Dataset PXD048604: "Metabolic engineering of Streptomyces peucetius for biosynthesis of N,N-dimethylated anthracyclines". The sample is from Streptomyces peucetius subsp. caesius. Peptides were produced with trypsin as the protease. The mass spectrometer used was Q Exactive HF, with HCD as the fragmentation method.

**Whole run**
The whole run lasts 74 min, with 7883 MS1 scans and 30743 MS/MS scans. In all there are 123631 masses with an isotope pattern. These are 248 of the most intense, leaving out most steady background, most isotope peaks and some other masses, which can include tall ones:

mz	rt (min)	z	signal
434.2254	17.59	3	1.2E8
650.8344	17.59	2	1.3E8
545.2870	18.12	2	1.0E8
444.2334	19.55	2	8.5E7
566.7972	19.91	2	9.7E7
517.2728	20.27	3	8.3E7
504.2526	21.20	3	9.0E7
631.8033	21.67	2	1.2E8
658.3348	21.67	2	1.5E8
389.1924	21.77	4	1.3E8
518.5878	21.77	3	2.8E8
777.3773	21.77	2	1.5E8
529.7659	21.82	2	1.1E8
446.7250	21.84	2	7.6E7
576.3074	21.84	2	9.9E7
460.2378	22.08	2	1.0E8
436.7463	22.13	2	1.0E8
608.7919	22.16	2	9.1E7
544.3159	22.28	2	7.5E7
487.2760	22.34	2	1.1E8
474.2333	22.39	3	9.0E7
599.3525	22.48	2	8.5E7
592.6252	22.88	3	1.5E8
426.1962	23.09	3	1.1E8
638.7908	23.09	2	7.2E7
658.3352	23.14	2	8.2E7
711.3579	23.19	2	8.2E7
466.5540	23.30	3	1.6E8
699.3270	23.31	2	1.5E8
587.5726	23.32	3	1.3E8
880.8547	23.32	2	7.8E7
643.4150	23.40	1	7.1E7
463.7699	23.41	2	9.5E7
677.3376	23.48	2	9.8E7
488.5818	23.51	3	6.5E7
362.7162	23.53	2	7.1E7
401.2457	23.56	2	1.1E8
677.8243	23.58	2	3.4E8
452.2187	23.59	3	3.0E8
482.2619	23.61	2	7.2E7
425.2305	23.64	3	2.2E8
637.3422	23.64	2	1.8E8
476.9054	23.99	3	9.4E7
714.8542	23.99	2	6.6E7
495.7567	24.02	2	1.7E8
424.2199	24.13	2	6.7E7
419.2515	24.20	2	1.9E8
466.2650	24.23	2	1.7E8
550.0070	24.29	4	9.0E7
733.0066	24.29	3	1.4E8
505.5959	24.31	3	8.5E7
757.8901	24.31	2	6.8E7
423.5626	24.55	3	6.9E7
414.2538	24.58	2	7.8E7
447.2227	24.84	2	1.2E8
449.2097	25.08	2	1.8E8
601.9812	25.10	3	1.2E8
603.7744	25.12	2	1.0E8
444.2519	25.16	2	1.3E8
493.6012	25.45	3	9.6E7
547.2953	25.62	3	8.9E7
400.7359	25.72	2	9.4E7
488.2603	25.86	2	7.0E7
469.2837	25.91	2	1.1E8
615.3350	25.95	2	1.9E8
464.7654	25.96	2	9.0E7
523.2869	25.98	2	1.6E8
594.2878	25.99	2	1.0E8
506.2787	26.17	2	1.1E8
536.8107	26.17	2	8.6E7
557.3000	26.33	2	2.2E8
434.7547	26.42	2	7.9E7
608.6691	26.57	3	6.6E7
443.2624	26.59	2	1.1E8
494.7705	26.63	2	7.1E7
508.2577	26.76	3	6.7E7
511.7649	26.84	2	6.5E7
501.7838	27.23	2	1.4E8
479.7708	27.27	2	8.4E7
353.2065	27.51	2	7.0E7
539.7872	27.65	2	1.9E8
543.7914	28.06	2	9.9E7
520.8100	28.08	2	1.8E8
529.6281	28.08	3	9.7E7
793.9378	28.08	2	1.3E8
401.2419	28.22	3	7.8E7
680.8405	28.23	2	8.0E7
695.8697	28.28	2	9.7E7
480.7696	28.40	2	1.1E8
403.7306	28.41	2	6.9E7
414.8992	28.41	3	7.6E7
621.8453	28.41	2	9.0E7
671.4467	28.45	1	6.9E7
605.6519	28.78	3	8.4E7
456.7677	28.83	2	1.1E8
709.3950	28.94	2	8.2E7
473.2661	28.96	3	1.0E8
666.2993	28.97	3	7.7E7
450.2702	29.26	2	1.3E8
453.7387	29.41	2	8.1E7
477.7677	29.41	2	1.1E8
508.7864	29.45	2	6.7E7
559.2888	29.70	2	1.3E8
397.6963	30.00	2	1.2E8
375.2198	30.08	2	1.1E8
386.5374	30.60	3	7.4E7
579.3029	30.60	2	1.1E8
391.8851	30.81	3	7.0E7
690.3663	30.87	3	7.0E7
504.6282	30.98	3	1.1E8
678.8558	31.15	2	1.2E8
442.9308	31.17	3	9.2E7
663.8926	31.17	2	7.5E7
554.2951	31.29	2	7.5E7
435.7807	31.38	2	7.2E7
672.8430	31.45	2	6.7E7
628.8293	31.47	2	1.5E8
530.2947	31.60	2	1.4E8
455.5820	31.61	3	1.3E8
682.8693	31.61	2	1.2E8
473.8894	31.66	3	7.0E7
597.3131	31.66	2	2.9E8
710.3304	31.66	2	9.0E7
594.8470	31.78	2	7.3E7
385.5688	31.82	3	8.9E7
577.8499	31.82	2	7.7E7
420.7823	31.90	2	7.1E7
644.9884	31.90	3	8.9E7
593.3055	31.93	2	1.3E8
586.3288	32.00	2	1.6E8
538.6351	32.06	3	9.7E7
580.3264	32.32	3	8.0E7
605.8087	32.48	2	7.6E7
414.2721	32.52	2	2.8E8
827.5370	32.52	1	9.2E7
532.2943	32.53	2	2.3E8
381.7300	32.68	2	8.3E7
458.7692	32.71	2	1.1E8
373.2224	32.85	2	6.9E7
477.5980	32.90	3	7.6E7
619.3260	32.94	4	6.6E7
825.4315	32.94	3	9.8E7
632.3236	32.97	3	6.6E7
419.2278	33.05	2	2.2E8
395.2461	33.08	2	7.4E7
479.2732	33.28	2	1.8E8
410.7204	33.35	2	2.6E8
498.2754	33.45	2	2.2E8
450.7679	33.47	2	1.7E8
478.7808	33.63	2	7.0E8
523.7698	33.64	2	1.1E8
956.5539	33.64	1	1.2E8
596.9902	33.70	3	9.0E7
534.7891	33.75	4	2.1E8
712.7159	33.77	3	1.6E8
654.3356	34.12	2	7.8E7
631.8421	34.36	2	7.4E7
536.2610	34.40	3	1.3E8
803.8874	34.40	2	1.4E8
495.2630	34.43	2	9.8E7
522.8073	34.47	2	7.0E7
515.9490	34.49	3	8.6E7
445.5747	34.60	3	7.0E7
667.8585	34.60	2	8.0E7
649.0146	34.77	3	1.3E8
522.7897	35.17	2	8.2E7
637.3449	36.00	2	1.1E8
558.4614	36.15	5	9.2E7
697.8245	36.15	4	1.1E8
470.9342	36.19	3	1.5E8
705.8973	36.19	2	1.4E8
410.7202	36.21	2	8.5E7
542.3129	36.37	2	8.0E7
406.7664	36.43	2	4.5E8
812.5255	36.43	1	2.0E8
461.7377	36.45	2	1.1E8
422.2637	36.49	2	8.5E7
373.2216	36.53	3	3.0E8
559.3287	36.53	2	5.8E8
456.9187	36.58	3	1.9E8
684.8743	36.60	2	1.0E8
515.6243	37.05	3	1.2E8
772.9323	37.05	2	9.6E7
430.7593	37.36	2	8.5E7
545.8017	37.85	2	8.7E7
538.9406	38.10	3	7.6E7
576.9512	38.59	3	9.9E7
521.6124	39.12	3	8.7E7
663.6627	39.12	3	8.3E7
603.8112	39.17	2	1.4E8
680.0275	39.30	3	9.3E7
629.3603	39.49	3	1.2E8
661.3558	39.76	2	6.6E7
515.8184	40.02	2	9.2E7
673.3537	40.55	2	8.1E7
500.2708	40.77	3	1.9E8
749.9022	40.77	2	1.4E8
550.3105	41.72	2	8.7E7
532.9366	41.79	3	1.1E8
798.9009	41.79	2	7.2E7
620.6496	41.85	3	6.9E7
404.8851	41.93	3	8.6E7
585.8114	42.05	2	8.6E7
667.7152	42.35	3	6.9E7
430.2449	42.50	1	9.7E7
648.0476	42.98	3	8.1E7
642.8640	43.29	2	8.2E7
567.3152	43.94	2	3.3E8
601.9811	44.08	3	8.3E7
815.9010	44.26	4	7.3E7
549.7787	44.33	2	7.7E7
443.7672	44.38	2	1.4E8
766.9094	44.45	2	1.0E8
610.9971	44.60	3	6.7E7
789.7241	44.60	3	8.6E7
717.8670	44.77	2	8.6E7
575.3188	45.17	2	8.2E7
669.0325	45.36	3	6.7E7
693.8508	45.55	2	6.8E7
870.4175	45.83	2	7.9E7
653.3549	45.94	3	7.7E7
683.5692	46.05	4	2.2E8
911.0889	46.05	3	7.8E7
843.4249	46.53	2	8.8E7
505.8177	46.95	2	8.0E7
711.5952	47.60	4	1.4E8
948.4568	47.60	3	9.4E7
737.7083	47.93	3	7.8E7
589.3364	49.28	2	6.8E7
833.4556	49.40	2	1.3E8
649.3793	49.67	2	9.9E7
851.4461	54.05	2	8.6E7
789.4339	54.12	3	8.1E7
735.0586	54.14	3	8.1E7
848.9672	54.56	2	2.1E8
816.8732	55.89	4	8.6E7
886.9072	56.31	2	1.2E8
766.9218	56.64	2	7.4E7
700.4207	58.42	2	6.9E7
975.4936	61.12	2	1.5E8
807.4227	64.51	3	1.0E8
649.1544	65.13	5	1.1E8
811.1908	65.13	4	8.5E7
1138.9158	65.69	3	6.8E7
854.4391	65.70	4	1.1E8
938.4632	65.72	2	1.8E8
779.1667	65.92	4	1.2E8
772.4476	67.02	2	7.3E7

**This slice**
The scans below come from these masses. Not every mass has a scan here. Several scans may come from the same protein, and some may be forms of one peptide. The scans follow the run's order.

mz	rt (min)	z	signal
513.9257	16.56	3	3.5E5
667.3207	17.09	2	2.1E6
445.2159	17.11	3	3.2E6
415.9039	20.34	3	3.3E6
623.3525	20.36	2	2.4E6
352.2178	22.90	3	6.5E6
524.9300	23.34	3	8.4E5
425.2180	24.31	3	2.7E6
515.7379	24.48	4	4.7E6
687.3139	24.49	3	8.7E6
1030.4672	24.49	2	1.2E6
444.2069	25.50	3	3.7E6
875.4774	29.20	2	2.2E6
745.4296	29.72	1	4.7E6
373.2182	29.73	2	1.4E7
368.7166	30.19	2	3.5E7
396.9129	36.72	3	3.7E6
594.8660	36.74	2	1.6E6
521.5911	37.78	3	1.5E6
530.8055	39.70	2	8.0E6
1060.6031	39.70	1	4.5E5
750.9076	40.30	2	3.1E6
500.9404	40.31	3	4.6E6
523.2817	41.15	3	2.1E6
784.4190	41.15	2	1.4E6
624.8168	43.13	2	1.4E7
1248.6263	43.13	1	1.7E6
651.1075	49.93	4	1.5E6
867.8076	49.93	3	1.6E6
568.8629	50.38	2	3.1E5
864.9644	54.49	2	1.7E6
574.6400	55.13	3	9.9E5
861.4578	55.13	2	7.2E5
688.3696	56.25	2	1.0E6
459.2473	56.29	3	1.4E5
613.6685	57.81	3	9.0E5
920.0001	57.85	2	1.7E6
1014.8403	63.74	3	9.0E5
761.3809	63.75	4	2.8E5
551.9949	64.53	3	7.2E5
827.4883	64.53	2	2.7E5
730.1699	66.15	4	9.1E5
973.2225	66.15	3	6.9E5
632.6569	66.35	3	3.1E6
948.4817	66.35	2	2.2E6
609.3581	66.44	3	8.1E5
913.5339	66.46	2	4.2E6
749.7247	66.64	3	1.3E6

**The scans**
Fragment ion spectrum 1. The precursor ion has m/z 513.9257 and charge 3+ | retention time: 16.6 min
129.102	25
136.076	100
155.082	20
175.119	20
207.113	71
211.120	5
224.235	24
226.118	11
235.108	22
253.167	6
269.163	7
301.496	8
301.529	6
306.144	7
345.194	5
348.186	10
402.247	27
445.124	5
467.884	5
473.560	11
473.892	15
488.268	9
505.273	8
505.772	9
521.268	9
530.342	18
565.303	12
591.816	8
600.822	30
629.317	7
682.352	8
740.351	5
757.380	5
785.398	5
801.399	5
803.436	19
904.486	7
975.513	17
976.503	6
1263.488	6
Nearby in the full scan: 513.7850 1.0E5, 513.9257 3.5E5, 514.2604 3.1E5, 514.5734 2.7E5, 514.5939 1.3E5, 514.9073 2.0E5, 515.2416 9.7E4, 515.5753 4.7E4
Annotated peaks: nothing assigned
Putative IDs: unidentified

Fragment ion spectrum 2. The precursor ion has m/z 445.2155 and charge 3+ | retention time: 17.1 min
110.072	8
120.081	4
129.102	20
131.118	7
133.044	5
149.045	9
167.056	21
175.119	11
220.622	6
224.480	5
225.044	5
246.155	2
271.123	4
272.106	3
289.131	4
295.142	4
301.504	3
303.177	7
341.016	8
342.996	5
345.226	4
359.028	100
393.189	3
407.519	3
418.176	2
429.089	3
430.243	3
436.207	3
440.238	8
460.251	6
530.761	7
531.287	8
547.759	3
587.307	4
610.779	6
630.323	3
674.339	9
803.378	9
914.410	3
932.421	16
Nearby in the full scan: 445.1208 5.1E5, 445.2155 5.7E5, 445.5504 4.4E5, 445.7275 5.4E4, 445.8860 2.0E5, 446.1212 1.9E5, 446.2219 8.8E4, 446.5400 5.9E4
Annotated peaks: 175.119 [y1] | 303.177 [y2] | 440.238 [y3] | 220.622 [y3^2] | 587.307 [y4] | 674.339 [y5] | 803.378 [y6] | 932.421 [y7] | 530.761 [y8^2] | 610.779 [y9^2] | 407.519 [y9^3] | 393.189 [y6-H2O^2] | 914.410 [y7-H2O] | 418.176 [internal-C[Carbamidomethyl]KE] | 110.072 [imm H] | 120.081 [imm F] | 133.044 [imm C(cam)]
Putative IDs:
#1 IC[Carbamidomethyl]KEESFHQR, probability 99%

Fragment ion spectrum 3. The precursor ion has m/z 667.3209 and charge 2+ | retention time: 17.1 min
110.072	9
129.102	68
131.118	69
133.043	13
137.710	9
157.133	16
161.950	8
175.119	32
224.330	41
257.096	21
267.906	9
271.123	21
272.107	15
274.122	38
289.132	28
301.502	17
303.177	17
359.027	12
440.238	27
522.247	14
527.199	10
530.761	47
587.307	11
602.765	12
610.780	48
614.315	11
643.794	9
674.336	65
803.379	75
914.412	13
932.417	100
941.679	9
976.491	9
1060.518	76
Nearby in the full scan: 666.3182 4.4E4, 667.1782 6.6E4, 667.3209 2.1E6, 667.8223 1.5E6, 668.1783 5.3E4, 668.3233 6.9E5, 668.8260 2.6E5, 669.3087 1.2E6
Same neutral mass as scan 2, in a different charge state and at about the same time. Recurring here: that scan's y2, y3, y4, y5, y6, y7, y8^2 and y9^2.
Annotated peaks: 175.119 [y1] | 303.177 [y2] | 440.238 [y3] | 587.307 [y4] | 674.336 [y5] | 803.379 [y6] | 932.417 [y7] | 1060.518 [y8] | 530.761 [y8^2] | 610.780 [y9^2] | 274.122 [b2] | 914.412 [y7-H2O] | 522.247 [y8-NH3^2] | 289.132 [internal-C[Carbamidomethyl]K] | 110.072 [imm H] | 133.043 [imm C(cam)]
Putative IDs:
#1 IC[Carbamidomethyl]KEESFHQR, probability 99%

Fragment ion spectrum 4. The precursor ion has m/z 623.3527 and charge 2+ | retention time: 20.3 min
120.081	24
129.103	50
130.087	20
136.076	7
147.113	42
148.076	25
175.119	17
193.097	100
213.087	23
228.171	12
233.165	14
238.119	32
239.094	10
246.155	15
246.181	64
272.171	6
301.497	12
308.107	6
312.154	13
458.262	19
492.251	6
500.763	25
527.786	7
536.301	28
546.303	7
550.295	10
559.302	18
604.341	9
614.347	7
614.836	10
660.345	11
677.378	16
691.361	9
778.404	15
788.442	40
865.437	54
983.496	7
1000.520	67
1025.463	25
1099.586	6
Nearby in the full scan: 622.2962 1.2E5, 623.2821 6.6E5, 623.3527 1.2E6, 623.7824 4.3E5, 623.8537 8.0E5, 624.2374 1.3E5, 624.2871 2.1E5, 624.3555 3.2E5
Annotated peaks: 147.113 [y1] | 246.181 [y2] | 458.262 [y4] | 546.303 [b4] | 660.345 [b5] | 788.442 [b6] | 1000.520 [b8] | 500.763 [b8^2] | 1099.586 [b9] | 550.295 [b9^2] | 129.103 [y1-H2O] | 130.087 [y1-NH3] | 228.171 [y2-H2O] | 983.496 [b8-NH3] | 492.251 [b8-NH3^2] | 233.165 [a2] | 614.347 [precursor-H2O^2] | 614.836 [precursor-NH3^2] | 213.087 [internal-PD] | 312.154 [internal-PDV] | 120.081 [imm F]
Putative IDs:
#1 FLRENKPDVK, probability 99%

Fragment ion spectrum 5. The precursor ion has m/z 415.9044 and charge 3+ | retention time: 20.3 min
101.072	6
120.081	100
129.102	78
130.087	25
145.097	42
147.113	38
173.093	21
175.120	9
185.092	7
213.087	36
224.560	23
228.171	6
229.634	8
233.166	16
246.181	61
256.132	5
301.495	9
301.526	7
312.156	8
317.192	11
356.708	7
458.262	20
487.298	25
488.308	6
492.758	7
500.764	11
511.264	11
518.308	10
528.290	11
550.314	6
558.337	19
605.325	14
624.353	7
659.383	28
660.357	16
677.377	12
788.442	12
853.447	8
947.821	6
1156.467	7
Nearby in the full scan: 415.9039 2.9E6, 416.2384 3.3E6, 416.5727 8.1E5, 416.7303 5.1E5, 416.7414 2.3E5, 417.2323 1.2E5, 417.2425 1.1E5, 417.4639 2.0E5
The same neutral mass as scan 4, in a different charge state and at about the same time. The peaks in common include that scan's b6, b8^2, y1, y2 and y4.
Annotated peaks: 147.113 [y1] | 246.181 [y2] | 458.262 [y4] | 229.634 [y4^2] | 788.442 [b6] | 500.764 [b8^2] | 129.102 [y1-H2O] | 130.087 [y1-NH3] | 228.171 [y2-H2O] | 528.290 [b4-H2O] | 233.166 [a2] | 185.092 [internal-PD-CO] | 213.087 [internal-PD] | 312.156 [internal-PDV] | 120.081 [imm F]
Putative IDs:
#1 FLRENKPDVK, probability 90%

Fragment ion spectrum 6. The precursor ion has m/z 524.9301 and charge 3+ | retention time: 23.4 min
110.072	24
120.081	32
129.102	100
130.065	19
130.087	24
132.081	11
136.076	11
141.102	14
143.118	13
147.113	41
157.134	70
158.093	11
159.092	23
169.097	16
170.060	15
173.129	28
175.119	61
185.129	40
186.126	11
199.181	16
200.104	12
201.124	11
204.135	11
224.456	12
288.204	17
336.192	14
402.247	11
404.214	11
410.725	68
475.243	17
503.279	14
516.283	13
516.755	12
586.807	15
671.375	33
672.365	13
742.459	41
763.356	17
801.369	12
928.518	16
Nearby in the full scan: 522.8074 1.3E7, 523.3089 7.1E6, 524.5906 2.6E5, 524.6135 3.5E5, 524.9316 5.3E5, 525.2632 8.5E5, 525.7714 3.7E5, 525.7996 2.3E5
Annotated peaks: 147.113 [y1] | 404.214 [y4] | 503.279 [y5] | 671.375 [y7] | 336.192 [y7^2] | 801.369 [b6] | 129.102 [y1-H2O] | 130.087 [y1-NH3] | 201.124 [y2-NH3] | 159.092 [imm W]
Putative IDs:
#1 WTRDQNTPAVDAAK, probability 90%

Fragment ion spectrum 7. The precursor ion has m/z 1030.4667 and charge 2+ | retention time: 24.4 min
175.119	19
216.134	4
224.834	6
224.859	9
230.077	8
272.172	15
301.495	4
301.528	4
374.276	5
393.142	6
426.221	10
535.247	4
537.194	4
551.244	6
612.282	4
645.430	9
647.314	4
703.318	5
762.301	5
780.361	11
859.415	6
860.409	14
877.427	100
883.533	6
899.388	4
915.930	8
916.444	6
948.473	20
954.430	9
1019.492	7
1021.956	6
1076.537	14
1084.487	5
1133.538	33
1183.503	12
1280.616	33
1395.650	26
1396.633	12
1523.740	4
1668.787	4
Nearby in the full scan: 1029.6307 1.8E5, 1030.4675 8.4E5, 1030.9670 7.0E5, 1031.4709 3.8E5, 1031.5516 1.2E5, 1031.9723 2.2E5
Annotated peaks: 175.119 [y1] | 426.221 [y3] | 612.282 [y5] | 877.427 [y8] | 948.473 [y9] | 1019.492 [y10] | 1076.537 [y11] | 1133.538 [y12] | 1280.616 [y13] | 1395.650 [y14] | 1523.740 [y15] | 915.930 [y18^2] | 230.077 [b2] | 393.142 [b3] | 537.194 [b5] | 1183.503 [b12] | 859.415 [y8-H2O] | 860.409 [y8-NH3] | 762.301 [b7-H2O] | 1021.956 [precursor-NH3^2] | 216.134 [internal-SK]
Putative IDs:
#1 NDYGSKDFGGAAPPAGENHR, probability 99%

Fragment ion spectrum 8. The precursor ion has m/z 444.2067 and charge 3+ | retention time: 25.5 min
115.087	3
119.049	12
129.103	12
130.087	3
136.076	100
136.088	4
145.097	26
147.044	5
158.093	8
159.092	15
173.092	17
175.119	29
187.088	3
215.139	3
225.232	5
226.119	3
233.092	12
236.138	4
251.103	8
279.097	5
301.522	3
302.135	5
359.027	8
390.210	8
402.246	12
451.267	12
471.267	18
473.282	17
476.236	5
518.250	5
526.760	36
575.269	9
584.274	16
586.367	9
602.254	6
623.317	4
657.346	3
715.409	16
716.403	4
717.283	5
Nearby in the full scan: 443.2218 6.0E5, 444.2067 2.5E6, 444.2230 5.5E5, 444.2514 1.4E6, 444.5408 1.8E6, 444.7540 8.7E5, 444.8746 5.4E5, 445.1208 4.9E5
Annotated peaks: 175.119 [y1] | 451.267 [y3] | 623.317 [y5] | 390.210 [y6^2] | 476.236 [y8^2] | 526.760 [y9^2] | 584.274 [y10^2] | 279.097 [b2] | 158.093 [y1-NH3] | 518.250 [y9-NH3^2] | 575.269 [y10-H2O^2] | 251.103 [a2] | 136.076 [imm Y]
Putative IDs:
#1 YDTGDRGDYLR, probability 99%

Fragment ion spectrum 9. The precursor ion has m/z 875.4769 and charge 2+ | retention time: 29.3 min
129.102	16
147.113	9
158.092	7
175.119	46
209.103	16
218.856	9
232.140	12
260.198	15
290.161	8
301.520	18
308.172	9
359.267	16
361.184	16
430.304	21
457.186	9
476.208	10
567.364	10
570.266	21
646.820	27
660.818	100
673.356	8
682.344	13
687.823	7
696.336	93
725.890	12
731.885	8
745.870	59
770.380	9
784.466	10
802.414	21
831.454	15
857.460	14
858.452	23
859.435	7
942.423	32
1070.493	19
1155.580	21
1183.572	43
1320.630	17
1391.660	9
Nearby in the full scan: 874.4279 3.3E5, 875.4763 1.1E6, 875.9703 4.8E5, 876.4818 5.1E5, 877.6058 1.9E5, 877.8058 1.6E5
Annotated peaks: nothing assigned
Putative IDs: no peptide assigned

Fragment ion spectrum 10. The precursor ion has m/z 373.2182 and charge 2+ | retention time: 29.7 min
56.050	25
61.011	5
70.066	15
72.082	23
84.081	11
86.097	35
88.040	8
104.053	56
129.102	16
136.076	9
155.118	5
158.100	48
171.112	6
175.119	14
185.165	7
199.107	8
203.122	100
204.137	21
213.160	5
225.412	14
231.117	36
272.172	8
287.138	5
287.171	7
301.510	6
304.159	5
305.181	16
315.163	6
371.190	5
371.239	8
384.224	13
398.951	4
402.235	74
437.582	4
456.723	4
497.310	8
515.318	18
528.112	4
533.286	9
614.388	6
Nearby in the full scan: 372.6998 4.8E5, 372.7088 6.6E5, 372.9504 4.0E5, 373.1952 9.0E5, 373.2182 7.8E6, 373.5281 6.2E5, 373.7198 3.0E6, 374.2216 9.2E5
Annotated peaks: 204.137 [y2] | 305.181 [y3] | 402.235 [y4] | 515.318 [y5] | 614.388 [y6] | 231.117 [b2] | 129.102 [y1-H2O] | 287.171 [y3-H2O] | 384.224 [y4-H2O] | 497.310 [y5-H2O] | 203.122 [a2] | 171.112 [internal-PT-CO] | 185.165 [internal-VL-CO] | 199.107 [internal-PT] | 213.160 [internal-VL] | 70.066 [imm P] | 72.082 [imm V] | 84.081 [imm K-NH3] | 86.097 [imm L/I] | 104.053 [imm M]
Putative IDs:
#1 MVLPTGK, probability 99%

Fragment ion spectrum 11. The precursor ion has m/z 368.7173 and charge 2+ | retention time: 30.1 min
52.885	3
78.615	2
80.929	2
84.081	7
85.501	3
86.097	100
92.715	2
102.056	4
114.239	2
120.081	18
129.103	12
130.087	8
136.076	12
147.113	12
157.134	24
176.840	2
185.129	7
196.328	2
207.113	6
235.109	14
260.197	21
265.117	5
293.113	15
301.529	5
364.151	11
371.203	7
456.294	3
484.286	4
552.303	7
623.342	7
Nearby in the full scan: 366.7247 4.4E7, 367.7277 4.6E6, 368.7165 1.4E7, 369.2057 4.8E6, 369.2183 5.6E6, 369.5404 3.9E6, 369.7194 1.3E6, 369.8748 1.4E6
Annotated peaks: 623.342 [y6] | 86.097 [imm L/I] | 136.076 [imm Y]
Putative IDs:
#1 LLYTGGL, probability 25%
#2 other, probability 75%
Protein: S8 family peptidase (OGH68_26180, A0ABY6IC77), if the peptide is right

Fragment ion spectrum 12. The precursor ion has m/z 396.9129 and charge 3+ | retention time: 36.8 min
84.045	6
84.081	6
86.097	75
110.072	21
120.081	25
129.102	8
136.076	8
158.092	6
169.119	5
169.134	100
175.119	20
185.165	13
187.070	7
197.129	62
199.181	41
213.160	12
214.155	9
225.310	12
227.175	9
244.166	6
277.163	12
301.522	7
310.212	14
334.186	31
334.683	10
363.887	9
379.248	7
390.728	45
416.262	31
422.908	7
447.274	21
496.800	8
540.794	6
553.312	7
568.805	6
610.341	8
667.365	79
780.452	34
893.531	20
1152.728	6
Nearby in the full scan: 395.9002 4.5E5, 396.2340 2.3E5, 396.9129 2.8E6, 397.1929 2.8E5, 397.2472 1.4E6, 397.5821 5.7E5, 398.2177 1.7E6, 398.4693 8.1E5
Annotated peaks: 175.119 [y1] | 416.262 [y4] | 277.163 [y5^2] | 610.341 [y6] | 667.365 [y7] | 334.186 [y7^2] | 780.452 [y8] | 390.728 [y8^2] | 893.531 [y9] | 447.274 [y9^2] | 496.800 [y10^2] | 363.887 [y11^3] | 197.129 [b2] | 158.092 [y1-NH3] | 169.134 [a2] | 185.165 [internal-VL-CO] | 199.181 [internal-LI-CO] | 213.160 [internal-VL] | 227.175 [internal-LI] | 310.212 [internal-PVL] | 86.097 [imm L/I] | 110.072 [imm H]
Putative IDs:
#1 VPVLIGGHGAIR, probability 99%

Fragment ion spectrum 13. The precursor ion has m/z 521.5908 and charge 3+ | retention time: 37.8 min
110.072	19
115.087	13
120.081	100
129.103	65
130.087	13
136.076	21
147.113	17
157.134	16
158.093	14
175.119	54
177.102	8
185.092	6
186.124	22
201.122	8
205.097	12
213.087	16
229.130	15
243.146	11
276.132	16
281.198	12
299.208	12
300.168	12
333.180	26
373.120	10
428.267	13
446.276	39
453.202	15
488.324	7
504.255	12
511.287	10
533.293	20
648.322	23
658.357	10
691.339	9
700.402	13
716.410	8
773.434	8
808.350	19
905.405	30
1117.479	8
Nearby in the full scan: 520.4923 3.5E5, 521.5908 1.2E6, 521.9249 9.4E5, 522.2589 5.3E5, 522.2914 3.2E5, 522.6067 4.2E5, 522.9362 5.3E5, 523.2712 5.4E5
Annotated peaks: 147.113 [y1] | 333.180 [y3] | 533.293 [y5] | 648.322 [y6] | 808.350 [y7] | 905.405 [y8] | 453.202 [y8^2] | 205.097 [b2] | 446.276 [b4] | 658.357 [b6] | 129.103 [y1-H2O] | 130.087 [y1-NH3] | 158.093 [b3-H2O^2] | 428.267 [b4-H2O] | 177.102 [a2] | 185.092 [internal-PD-CO] | 186.124 [internal-GK] | 201.122 [internal-SI] | 213.087 [internal-PD] | 299.208 [internal-GKL] | 373.120 [internal-DPC[Carbamidomethyl]] | 120.081 [imm F]
Putative IDs:
#1 FGKLPDPC[Carbamidomethyl]DSIGEK, probability 99%

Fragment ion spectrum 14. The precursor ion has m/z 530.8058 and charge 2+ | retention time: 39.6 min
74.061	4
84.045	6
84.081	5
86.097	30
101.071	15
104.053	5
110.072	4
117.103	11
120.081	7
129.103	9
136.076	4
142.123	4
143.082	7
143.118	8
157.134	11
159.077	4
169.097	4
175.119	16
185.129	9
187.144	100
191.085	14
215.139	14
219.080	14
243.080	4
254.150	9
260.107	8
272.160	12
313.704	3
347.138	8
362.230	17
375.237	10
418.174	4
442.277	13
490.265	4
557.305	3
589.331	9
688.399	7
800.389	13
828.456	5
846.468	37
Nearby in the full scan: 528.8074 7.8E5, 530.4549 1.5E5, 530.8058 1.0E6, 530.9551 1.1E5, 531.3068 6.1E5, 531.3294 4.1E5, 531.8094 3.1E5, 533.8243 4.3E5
Annotated peaks: 175.119 [y1] | 375.237 [y3] | 490.265 [y4] | 589.331 [y5] | 688.399 [y6] | 846.468 [y8] | 215.139 [b2] | 272.160 [b3] | 828.456 [y8-H2O] | 254.150 [b3-H2O] | 74.061 [a1] | 187.144 [a2] | 159.077 [internal-GT] | 86.097 [imm L/I]
Putative IDs:
#1 TIGTVVDSIR, probability 99%

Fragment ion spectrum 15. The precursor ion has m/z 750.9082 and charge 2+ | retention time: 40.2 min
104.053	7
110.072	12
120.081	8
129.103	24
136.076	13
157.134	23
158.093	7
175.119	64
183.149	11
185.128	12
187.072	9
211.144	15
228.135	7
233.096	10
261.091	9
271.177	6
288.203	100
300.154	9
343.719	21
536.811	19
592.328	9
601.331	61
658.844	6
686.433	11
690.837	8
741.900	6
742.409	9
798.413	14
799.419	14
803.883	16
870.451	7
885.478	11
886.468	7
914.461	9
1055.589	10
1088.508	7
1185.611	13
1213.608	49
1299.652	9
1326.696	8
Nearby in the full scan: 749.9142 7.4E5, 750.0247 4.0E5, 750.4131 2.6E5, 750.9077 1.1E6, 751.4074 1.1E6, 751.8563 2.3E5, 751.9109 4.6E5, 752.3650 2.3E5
Annotated peaks: 175.119 [y1] | 288.203 [y2] | 686.433 [y5] | 536.811 [y9^2] | 601.331 [y10^2] | 658.844 [y11^2] | 185.128 [b2] | 300.154 [b3] | 1213.608 [b11] | 1326.696 [b12] | 158.093 [y1-NH3] | 271.177 [y2-NH3] | 885.478 [y7-NH3] | 1055.589 [y9-NH3] | 592.328 [y10-H2O^2] | 1299.652 [y11-NH3] | 157.134 [a2] | 1185.611 [a11] | 741.900 [precursor-H2O^2] | 187.072 [internal-AD]
Putative IDs:
#1 IADEGLTDRIEIR, probability 99%

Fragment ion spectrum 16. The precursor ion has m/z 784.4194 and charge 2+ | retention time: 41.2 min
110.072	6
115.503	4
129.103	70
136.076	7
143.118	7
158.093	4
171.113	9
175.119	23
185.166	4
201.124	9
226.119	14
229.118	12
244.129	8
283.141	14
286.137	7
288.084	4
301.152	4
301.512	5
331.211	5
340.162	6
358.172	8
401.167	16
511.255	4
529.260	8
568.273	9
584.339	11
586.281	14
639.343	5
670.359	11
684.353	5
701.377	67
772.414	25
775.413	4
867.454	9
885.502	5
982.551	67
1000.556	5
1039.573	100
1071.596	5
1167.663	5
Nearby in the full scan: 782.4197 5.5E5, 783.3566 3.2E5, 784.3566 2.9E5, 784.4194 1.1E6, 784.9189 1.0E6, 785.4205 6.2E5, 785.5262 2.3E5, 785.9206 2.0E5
Annotated peaks: 175.119 [y1] | 331.211 [y3] | 701.377 [y6] | 772.414 [y7] | 885.502 [y8] | 982.551 [y9] | 1039.573 [y10] | 1167.663 [y11] | 584.339 [y11^2] | 670.359 [y13^2] | 229.118 [b2] | 286.137 [b3] | 401.167 [b4] | 529.260 [b5] | 586.281 [b6] | 867.454 [b9] | 158.093 [y1-NH3] | 684.353 [y6-NH3] | 511.255 [b5-H2O] | 568.273 [b6-H2O] | 201.124 [a2] | 775.413 [precursor-H2O^2] | 244.129 [internal-DK] | 288.084 [internal-DGD] | 301.152 [internal-GDK] | 358.172 [internal-GDKG]
Putative IDs:
#1 LDGDKGPLAPLC[Carbamidomethyl]GVR, probability 99%

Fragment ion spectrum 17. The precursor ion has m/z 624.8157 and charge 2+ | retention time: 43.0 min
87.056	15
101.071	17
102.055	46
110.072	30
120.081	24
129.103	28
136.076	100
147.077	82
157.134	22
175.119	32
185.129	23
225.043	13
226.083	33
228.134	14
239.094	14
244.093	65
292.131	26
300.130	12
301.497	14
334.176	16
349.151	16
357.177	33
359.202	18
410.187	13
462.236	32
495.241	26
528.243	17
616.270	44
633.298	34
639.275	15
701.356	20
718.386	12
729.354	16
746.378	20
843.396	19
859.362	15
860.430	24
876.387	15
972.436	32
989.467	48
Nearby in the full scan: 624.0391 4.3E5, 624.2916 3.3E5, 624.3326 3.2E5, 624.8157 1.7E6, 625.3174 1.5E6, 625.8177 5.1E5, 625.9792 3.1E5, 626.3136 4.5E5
Annotated peaks: 147.077 [y2] | 334.176 [b3] | 462.236 [b4] | 633.298 [b6] | 746.378 [b7] | 860.430 [b8] | 989.467 [b9] | 616.270 [b6-NH3] | 729.354 [b7-NH3] | 843.396 [b8-NH3] | 972.436 [b9-NH3] | 718.386 [a7] | 157.134 [internal-LA-CO] | 185.129 [internal-LA] | 226.083 [internal-NE-H2O] | 228.134 [internal-NI] | 244.093 [internal-NE] | 292.131 [internal-YQ] | 300.130 [internal-QGN] | 349.151 [internal-GYQ] | 357.177 [internal-INE] | 87.056 [imm N] | 101.071 [imm Q] | 102.055 [imm E] | 136.076 [imm Y]
Putative IDs:
#1 IGYQGNINELAG, probability 99%

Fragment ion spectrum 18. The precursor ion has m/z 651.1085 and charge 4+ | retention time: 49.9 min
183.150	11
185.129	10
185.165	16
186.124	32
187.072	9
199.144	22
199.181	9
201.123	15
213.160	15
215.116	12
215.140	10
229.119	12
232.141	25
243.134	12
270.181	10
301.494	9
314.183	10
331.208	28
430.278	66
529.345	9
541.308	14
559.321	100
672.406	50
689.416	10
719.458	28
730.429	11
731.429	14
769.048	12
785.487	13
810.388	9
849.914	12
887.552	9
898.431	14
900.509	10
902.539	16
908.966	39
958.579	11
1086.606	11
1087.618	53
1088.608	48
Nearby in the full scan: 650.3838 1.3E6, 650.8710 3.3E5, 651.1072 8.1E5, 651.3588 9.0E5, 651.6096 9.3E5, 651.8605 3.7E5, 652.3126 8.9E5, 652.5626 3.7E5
Annotated peaks: 232.141 [y2] | 331.208 [y3] | 430.278 [y4] | 559.321 [y5] | 672.406 [y6] | 785.487 [y7] | 900.509 [y8] | 199.144 [b2] | 270.181 [b3] | 719.458 [b7] | 887.552 [b9] | 958.579 [b10] | 1087.618 [b11] | 908.966 [b19^2] | 215.116 [y2-NH3] | 314.183 [y3-NH3] | 541.308 [y5-H2O] | 187.072 [internal-AD] | 201.123 [internal-DL-CO] | 215.140 [internal-LE-CO] | 229.119 [internal-DL] | 243.134 [internal-LE]
Putative IDs:
#1 VVAPRPVPAAEKDDGGAADLLEVVGR, probability 95%

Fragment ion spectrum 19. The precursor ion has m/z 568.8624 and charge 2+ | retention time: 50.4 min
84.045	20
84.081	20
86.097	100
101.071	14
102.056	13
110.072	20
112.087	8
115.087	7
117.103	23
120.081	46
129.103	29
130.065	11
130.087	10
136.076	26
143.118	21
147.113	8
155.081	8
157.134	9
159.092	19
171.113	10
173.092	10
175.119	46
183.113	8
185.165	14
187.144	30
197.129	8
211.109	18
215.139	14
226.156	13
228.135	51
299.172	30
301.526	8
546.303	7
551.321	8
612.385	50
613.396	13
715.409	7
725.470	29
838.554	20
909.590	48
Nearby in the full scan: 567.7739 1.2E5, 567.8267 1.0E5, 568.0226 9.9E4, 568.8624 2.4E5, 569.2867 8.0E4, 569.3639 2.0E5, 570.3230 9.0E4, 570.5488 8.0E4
Annotated peaks: 175.119 [y1] | 612.385 [y5] | 725.470 [y6] | 838.554 [y7] | 909.590 [y8] | 228.135 [b2] | 299.172 [b3] | 211.109 [b2-NH3] | 84.045 [imm Q-NH3] | 86.097 [imm L/I] | 101.071 [imm Q] | 112.087 [imm R-NH3]
Putative IDs:
#1 VQAILPLQVR, probability 99%

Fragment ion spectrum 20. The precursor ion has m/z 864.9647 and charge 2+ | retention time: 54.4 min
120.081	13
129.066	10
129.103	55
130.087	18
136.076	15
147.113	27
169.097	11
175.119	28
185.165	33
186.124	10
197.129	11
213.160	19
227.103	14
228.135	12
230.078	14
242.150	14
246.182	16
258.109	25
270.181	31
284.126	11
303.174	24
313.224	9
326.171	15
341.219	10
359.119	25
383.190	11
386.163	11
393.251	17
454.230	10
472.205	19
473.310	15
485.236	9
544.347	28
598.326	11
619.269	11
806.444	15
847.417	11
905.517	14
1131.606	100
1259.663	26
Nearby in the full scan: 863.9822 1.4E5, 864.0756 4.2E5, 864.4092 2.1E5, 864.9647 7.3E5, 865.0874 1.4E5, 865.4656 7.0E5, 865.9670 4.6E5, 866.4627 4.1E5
Annotated peaks: 147.113 [y1] | 246.182 [y2] | 473.310 [y5] | 544.347 [y6] | 806.444 [y8] | 905.517 [y9] | 1131.606 [y11] | 1259.663 [y13] | 213.160 [b2] | 270.181 [b3] | 341.219 [b4] | 598.326 [b7] | 129.103 [y1-H2O] | 130.087 [y1-NH3] | 185.165 [a2] | 313.224 [a4] | 129.066 [internal-GA] | 169.097 [internal-AP] | 227.103 [internal-PE] | 228.135 [internal-GLG] | 242.150 [internal-LGA] | 258.109 [internal-GAE] | 326.171 [internal-PEV] | 120.081 [imm F]
Putative IDs:
#1 VLGAEGAPEVFDAGLGVK, probability 99%

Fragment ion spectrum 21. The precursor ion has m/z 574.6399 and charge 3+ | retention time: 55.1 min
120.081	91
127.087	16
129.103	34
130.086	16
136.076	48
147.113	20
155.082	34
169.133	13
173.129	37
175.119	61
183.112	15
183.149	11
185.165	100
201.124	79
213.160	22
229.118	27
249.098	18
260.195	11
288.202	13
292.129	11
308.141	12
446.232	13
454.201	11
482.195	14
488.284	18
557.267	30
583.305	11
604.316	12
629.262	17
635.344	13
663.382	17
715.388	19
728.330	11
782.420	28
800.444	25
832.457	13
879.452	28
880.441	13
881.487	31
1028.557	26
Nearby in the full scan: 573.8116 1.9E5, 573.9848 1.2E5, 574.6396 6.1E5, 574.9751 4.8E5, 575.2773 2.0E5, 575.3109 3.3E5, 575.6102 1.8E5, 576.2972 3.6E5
Annotated peaks: 147.113 [y1] | 260.195 [y2] | 488.284 [y4] | 782.420 [y6] | 881.487 [y7] | 1028.557 [y8] | 583.305 [y9^2] | 213.160 [b2] | 129.103 [y1-H2O] | 130.086 [y1-NH3] | 185.165 [a2] | 120.081 [imm F]
Putative IDs:
#1 VLTDQHFVFFNNLK, probability 99%
Protein: TerD family protein (OGH68_19900, A0ABY6IC04)

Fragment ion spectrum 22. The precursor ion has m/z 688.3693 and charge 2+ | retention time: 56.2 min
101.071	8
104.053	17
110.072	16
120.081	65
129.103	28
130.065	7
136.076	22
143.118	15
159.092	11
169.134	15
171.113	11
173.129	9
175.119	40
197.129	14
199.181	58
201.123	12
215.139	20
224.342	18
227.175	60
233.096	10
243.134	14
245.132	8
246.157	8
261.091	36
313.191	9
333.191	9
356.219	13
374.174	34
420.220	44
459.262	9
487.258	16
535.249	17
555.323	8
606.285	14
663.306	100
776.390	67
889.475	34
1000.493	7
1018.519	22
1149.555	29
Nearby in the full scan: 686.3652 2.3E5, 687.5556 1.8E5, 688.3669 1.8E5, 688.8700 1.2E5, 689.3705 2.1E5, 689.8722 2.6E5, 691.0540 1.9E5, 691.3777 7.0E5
Annotated peaks: 175.119 [y1] | 246.157 [y2] | 333.191 [y3] | 420.220 [y4] | 535.249 [y5] | 606.285 [y6] | 663.306 [y7] | 776.390 [y8] | 889.475 [y9] | 1018.519 [y10] | 1149.555 [y11] | 227.175 [b2] | 487.258 [b4] | 199.181 [a2] | 459.262 [a4] | 143.118 [internal-LG-CO] | 171.113 [internal-LG] | 215.139 [internal-EL-CO] | 233.096 [internal-ME-CO] | 243.134 [internal-EL] | 245.132 [internal-LM] | 261.091 [internal-ME] | 356.219 [internal-ELL] | 374.174 [internal-LME] | 104.053 [imm M]
Putative IDs:
#1 LLMELLGADSSAR, probability 99%

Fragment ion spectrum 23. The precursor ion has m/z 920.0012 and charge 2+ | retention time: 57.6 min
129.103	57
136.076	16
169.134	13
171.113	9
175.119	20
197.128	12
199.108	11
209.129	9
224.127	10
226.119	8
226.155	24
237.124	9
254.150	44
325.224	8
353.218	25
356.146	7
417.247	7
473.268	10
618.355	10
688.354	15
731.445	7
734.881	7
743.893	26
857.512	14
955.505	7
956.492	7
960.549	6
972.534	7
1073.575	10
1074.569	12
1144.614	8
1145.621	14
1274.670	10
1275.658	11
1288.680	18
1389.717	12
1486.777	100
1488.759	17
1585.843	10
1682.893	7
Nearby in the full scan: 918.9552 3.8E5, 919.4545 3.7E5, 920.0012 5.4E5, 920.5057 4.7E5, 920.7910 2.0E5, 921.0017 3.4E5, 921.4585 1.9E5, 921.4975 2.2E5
Annotated peaks: 175.119 [y1] | 417.247 [y3] | 857.512 [y7] | 972.534 [y8] | 1073.575 [y9] | 1144.614 [y10] | 1288.680 [y12] | 1389.717 [y13] | 1486.777 [y14] | 743.893 [y14^2] | 1585.843 [y15] | 1682.893 [y16] | 254.150 [b2] | 353.218 [b3] | 955.505 [y8-NH3] | 734.881 [y14-H2O^2] | 129.103 [a1] | 226.155 [a2] | 325.224 [a3] | 169.134 [internal-PV-CO] | 171.113 [internal-PT-CO] | 197.128 [internal-PV] | 199.108 [internal-PT] | 1074.569 [y9 M+1]
Putative IDs:
#1 [Carbamidomethyl]-VPVPTGSATDLVVELER, probability 85%
#2 other, probability 15%

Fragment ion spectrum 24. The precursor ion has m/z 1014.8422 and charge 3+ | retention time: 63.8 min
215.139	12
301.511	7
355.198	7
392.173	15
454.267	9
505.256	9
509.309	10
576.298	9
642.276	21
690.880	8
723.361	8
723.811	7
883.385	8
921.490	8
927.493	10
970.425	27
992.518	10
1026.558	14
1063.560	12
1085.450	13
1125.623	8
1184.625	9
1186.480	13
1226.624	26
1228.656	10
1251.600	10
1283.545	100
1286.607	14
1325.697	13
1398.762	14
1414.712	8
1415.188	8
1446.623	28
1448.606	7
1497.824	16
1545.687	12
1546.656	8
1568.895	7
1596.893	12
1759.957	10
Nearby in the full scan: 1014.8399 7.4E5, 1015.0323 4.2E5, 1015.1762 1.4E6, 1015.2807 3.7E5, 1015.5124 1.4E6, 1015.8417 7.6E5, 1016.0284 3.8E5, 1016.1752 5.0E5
Annotated peaks: 392.173 [y3] | 505.256 [y4] | 576.298 [y5] | 723.361 [y6] | 883.385 [y7] | 970.425 [y8] | 1085.450 [y9] | 1283.545 [y11] | 642.276 [y11^2] | 1446.623 [y12] | 723.811 [y12^2] | 1545.687 [y13] | 215.139 [b2] | 1228.656 [b12] | 1398.762 [b14] | 1497.824 [b15] | 1596.893 [b16] | 1759.957 [b17] | 355.198 [b4-H2O] | 454.267 [b5-H2O] | 690.880 [b14-H2O^2] | 1568.895 [a16]
Putative IDs:
#1 TIGTVVDSIRADGLVVYPTDSC[Carbamidomethyl]FALGC[Carbamidomethyl]R, probability 99%

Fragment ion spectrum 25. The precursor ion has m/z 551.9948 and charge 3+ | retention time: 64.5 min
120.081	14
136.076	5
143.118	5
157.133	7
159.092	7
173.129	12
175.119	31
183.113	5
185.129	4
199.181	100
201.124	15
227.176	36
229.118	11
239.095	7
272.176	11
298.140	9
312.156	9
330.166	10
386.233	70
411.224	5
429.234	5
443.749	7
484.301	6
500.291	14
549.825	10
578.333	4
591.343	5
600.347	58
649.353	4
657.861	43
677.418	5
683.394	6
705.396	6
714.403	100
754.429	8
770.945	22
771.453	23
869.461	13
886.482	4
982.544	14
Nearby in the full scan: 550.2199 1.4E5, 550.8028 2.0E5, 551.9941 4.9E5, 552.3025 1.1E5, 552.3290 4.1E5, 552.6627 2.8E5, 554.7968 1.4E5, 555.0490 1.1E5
Annotated peaks: 175.119 [y1] | 771.453 [y7] | 386.233 [y7^2] | 886.482 [y8] | 443.749 [y8^2] | 500.291 [y9^2] | 549.825 [y10^2] | 600.347 [y11^2] | 657.861 [y12^2] | 714.403 [y13^2] | 770.945 [y14^2] | 227.176 [b2] | 484.301 [y4-NH3] | 683.394 [y6-NH3] | 754.429 [y7-NH3] | 869.461 [y8-NH3] | 982.544 [y9-NH3] | 591.343 [y11-H2O^2] | 649.353 [y12-NH3^2] | 705.396 [y13-H2O^2] | 199.181 [a2] | 173.129 [internal-TV-CO] | 183.113 [internal-TV-H2O] | 201.124 [internal-TV] | 229.118 [internal-LD] | 312.156 [internal-LDT-H2O] | 330.166 [internal-LDT] | 429.234 [internal-LDTV]
Putative IDs:
#1 LLLDTVLDAAQGLRR, probability 99%
Protein: NYN domain-containing protein (OGH68_09375, A0ABY6I452)

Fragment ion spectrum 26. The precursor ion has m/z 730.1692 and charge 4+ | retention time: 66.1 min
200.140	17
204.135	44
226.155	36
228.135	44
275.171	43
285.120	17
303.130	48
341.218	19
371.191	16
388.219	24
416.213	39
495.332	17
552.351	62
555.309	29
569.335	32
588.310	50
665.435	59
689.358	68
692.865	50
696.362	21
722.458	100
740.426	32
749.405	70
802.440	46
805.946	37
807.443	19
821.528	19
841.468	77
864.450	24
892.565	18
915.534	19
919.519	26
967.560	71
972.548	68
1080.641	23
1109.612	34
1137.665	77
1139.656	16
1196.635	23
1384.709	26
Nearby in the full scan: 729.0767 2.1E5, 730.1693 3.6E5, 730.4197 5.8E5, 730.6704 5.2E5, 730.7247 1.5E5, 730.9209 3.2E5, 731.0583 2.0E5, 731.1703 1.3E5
Annotated peaks: 204.135 [y2] | 275.171 [y3] | 588.310 [y6] | 689.358 [y7] | 802.440 [y8] | 915.534 [y9] | 972.548 [y10] | 1109.612 [y11] | 555.309 [y11^2] | 1196.635 [y12] | 1384.709 [y14] | 692.865 [y14^2] | 749.405 [y15^2] | 805.946 [y16^2] | 841.468 [y17^2] | 919.519 [y19^2] | 303.130 [b3] | 416.213 [b4] | 740.426 [b7] | 967.560 [b10] | 1080.641 [b11] | 1137.665 [b12] | 569.335 [b12^2] | 285.120 [b3-H2O] | 388.219 [a4] | 200.140 [internal-NL-CO] | 226.155 [internal-PK] | 228.135 [internal-NL] | 341.218 [internal-LGGL] | 495.332 [internal-PKVLG] | 552.351 [internal-PKVLGG]
Putative IDs:
#1 STNLPKVLGGLGVAIISTSHGLLTGQQAGK, probability 99%

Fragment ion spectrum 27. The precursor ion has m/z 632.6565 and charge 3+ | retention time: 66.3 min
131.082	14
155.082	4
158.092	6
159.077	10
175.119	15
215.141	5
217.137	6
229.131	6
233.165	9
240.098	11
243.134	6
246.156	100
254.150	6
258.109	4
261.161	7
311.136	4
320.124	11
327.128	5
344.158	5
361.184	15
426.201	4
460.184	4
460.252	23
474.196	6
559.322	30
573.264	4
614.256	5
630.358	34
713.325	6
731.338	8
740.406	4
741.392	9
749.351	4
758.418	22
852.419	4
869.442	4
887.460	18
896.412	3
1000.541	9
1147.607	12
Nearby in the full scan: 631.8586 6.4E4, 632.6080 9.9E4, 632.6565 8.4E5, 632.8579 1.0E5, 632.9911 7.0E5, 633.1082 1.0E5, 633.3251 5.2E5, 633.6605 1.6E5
Annotated peaks: 175.119 [y1] | 246.156 [y2] | 361.184 [y3] | 460.252 [y4] | 559.322 [y5] | 630.358 [y6] | 758.418 [y7] | 887.460 [y8] | 1000.541 [y9] | 1147.607 [y10] | 869.442 [y16^2] | 159.077 [b2] | 749.351 [b8] | 896.412 [b9] | 158.092 [y1-NH3] | 229.131 [y2-NH3] | 344.158 [y3-NH3] | 740.406 [y7-H2O] | 741.392 [y7-NH3] | 460.184 [b5-H2O] | 731.338 [b8-H2O] | 131.082 [a2] | 215.141 [internal-LE-CO] | 233.165 [internal-FL-CO] | 240.098 [internal-EQ-H2O] | 243.134 [internal-LE] | 258.109 [internal-EQ] | 261.161 [internal-FL] | 320.124 [internal-FGD]
Putative IDs:
#1 SAFGDATVFLEQAVVDAR, probability 99%

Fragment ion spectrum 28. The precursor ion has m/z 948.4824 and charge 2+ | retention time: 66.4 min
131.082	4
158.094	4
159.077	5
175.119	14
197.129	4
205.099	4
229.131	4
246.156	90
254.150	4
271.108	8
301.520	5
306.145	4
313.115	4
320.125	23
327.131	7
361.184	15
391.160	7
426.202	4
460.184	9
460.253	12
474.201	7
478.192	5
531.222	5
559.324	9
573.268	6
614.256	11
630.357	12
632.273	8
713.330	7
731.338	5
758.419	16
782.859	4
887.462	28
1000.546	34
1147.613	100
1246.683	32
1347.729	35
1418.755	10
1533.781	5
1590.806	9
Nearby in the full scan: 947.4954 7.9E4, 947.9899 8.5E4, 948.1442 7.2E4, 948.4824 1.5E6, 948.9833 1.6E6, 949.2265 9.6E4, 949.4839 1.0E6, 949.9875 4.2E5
The same neutral mass as scan 27, in a different charge state and at about the same time. Recurring here: that scan's y3, y4, y5, y6, y7, y8, y9 and y10.
Annotated peaks: 175.119 [y1] | 246.156 [y2] | 361.184 [y3] | 460.253 [y4] | 559.324 [y5] | 630.357 [y6] | 758.419 [y7] | 887.462 [y8] | 1000.546 [y9] | 1147.613 [y10] | 1246.683 [y11] | 1347.729 [y12] | 1418.755 [y13] | 1533.781 [y14] | 1590.806 [y15] | 159.077 [b2] | 306.145 [b3] | 478.192 [b5] | 158.094 [y1-NH3] | 229.131 [y2-NH3] | 460.184 [b5-H2O] | 531.222 [b6-H2O] | 632.273 [b7-H2O] | 731.338 [b8-H2O] | 131.082 [a2] | 205.099 [internal-FG] | 320.125 [internal-FGD] | 391.160 [internal-AFGD]
Putative IDs:
#1 SAFGDATVFLEQAVVDAR, probability 99%

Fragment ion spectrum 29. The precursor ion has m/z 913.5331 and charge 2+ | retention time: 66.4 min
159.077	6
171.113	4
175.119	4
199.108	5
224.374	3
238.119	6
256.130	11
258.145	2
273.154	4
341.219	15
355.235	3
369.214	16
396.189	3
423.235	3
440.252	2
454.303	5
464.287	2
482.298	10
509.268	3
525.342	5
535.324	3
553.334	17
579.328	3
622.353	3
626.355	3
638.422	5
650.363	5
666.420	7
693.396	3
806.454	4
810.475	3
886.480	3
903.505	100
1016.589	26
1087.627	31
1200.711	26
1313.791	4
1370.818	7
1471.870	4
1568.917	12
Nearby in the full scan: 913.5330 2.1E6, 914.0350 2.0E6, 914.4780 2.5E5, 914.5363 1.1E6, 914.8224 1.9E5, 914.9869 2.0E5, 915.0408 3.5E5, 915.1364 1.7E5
Annotated peaks: 175.119 [y1] | 423.235 [y3] | 579.328 [y5] | 650.363 [y6] | 806.454 [y8] | 903.505 [y9] | 1016.589 [y10] | 1087.627 [y11] | 1200.711 [y12] | 1313.791 [y13] | 1370.818 [y14] | 1471.870 [y15] | 1568.917 [y16] | 159.077 [b2] | 258.145 [b3] | 626.355 [b7] | 810.475 [b9] | 886.480 [y9-NH3] | 171.113 [internal-AV] | 199.108 [internal-PT] | 238.119 [internal-PTG-H2O] | 256.130 [internal-PTG] | 355.235 [internal-GLLA] | 369.214 [internal-AVPT] | 482.298 [internal-PTGLL] | 553.334 [internal-PTGLLA]
Putative IDs:
#1 SAVPTGLLALPGVAGVFTR, probability 99%

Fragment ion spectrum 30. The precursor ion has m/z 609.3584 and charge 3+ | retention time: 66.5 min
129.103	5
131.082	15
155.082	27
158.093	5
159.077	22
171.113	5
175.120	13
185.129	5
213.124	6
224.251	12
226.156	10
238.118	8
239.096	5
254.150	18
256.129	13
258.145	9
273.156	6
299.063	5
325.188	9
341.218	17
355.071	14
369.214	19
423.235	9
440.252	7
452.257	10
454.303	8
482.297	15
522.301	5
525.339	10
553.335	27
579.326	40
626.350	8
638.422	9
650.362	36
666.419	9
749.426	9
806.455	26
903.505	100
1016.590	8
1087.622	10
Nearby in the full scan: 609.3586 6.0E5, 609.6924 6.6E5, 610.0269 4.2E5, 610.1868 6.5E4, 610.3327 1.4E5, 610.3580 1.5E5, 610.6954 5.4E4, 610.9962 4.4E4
Same neutral mass as scan 29, in a different charge state and at about the same time. The peaks in common include that scan's y1, y3, y5, y6, y8, y9, y10 and y11.
Annotated peaks: 175.120 [y1] | 423.235 [y3] | 522.301 [y4] | 579.326 [y5] | 650.362 [y6] | 749.426 [y7] | 806.455 [y8] | 903.505 [y9] | 452.257 [y9^2] | 1016.590 [y10] | 1087.622 [y11] | 159.077 [b2] | 258.145 [b3] | 626.350 [b7] | 158.093 [y1-NH3] | 131.082 [a2] | 155.082 [internal-PG] | 171.113 [internal-AV] | 185.129 [internal-LA] | 238.118 [internal-PTG-H2O] | 254.150 [internal-PGV] | 256.129 [internal-PTG] | 325.188 [internal-PGVA] | 369.214 [internal-AVPT] | 482.297 [internal-PTGLL] | 553.335 [internal-PTGLLA]
Putative IDs:
#1 SAVPTGLLALPGVAGVFTR, probability 99%

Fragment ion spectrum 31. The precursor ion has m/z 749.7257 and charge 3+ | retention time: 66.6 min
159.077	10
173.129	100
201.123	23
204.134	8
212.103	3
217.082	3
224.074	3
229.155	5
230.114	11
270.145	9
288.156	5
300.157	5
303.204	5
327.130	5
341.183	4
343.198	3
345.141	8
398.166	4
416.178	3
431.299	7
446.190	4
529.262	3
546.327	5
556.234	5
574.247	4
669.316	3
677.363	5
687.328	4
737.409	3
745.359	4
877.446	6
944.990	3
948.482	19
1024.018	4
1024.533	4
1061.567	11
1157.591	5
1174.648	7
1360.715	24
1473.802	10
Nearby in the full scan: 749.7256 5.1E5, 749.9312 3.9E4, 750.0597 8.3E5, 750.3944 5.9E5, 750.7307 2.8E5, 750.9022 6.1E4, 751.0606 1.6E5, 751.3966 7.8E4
Annotated peaks: 204.134 [y2] | 303.204 [y3] | 431.299 [y4] | 546.327 [y5] | 677.363 [y6] | 877.446 [y8] | 948.482 [y9] | 1061.567 [y10] | 1174.648 [y11] | 1360.715 [y13] | 1473.802 [y14] | 737.409 [y14^2] | 944.990 [y18^2] | 1024.018 [y20^2] | 201.123 [b2] | 288.156 [b3] | 270.145 [b3-H2O] | 341.183 [b4-H2O] | 173.129 [a2] | 159.077 [internal-SA] | 212.103 [internal-TQ-H2O] | 217.082 [internal-DT] | 230.114 [internal-TQ] | 300.157 [internal-IGE] | 327.130 [internal-DTQ-H2O] | 343.198 [internal-TQI] | 345.141 [internal-DTQ] | 416.178 [internal-ADTQ]
Putative IDs:
#1 SISAADTQIGELIAEAMDKVGK, probability 99%

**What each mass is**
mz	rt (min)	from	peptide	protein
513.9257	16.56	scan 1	unassigned	-
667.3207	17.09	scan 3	IC[Carbamidomethyl]KEESFHQR	-
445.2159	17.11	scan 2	IC[Carbamidomethyl]KEESFHQR	-
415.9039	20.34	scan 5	FLRENKPDVK	-
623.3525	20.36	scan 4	FLRENKPDVK	-
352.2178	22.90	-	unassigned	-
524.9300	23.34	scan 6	WTRDQNTPAVDAAK	-
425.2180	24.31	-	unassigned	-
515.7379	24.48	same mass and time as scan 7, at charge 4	NDYGSKDFGGAAPPAGENHR	-
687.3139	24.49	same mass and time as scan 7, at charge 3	NDYGSKDFGGAAPPAGENHR	-
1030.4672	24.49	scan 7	NDYGSKDFGGAAPPAGENHR	-
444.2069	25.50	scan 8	YDTGDRGDYLR	-
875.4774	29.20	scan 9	unassigned	-
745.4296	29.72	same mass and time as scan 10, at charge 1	MVLPTGK	-
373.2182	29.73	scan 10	MVLPTGK	-
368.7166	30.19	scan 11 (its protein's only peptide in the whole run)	LLYTGGL (only a guess)	S8 family peptidase (A0ABY6IC77), if the peptide is right (rests on one peptide)
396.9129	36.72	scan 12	VPVLIGGHGAIR	-
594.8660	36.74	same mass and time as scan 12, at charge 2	VPVLIGGHGAIR	-
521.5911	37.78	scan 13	FGKLPDPC[Carbamidomethyl]DSIGEK	-
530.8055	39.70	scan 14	TIGTVVDSIR	-
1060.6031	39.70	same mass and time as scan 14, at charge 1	TIGTVVDSIR	-
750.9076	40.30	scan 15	IADEGLTDRIEIR	-
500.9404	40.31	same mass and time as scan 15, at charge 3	IADEGLTDRIEIR	-
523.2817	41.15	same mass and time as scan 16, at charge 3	LDGDKGPLAPLC[Carbamidomethyl]GVR	-
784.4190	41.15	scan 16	LDGDKGPLAPLC[Carbamidomethyl]GVR	-
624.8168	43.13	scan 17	IGYQGNINELAG	-
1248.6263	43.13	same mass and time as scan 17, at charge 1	IGYQGNINELAG	-
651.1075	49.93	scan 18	VVAPRPVPAAEKDDGGAADLLEVVGR	-
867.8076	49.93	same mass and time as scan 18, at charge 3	VVAPRPVPAAEKDDGGAADLLEVVGR	-
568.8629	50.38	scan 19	VQAILPLQVR	-
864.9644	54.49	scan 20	VLGAEGAPEVFDAGLGVK	-
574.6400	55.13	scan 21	VLTDQHFVFFNNLK	TerD family protein (A0ABY6IC04)
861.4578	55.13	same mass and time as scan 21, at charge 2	VLTDQHFVFFNNLK	TerD family protein (A0ABY6IC04)
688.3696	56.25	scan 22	LLMELLGADSSAR	-
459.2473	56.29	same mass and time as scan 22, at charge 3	LLMELLGADSSAR	-
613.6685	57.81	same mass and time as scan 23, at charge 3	[Carbamidomethyl]-VPVPTGSATDLVVELER	-
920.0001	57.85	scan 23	[Carbamidomethyl]-VPVPTGSATDLVVELER	-
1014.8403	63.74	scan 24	TIGTVVDSIRADGLVVYPTDSC[Carbamidomethyl]FALGC[Carbamidomethyl]R	-
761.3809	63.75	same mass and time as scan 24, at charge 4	TIGTVVDSIRADGLVVYPTDSC[Carbamidomethyl]FALGC[Carbamidomethyl]R	-
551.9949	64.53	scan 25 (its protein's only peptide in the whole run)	LLLDTVLDAAQGLRR	NYN domain-containing protein (A0ABY6I452) (rests on one peptide)
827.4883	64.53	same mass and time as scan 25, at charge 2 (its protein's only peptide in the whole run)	LLLDTVLDAAQGLRR	NYN domain-containing protein (A0ABY6I452) (rests on one peptide)
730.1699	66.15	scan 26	STNLPKVLGGLGVAIISTSHGLLTGQQAGK	-
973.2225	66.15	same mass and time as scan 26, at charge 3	STNLPKVLGGLGVAIISTSHGLLTGQQAGK	-
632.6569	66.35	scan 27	SAFGDATVFLEQAVVDAR	-
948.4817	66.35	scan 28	SAFGDATVFLEQAVVDAR	-
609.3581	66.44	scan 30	SAVPTGLLALPGVAGVFTR	-
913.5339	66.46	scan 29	SAVPTGLLALPGVAGVFTR	-
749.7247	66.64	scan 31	SISAADTQIGELIAEAMDKVGK	-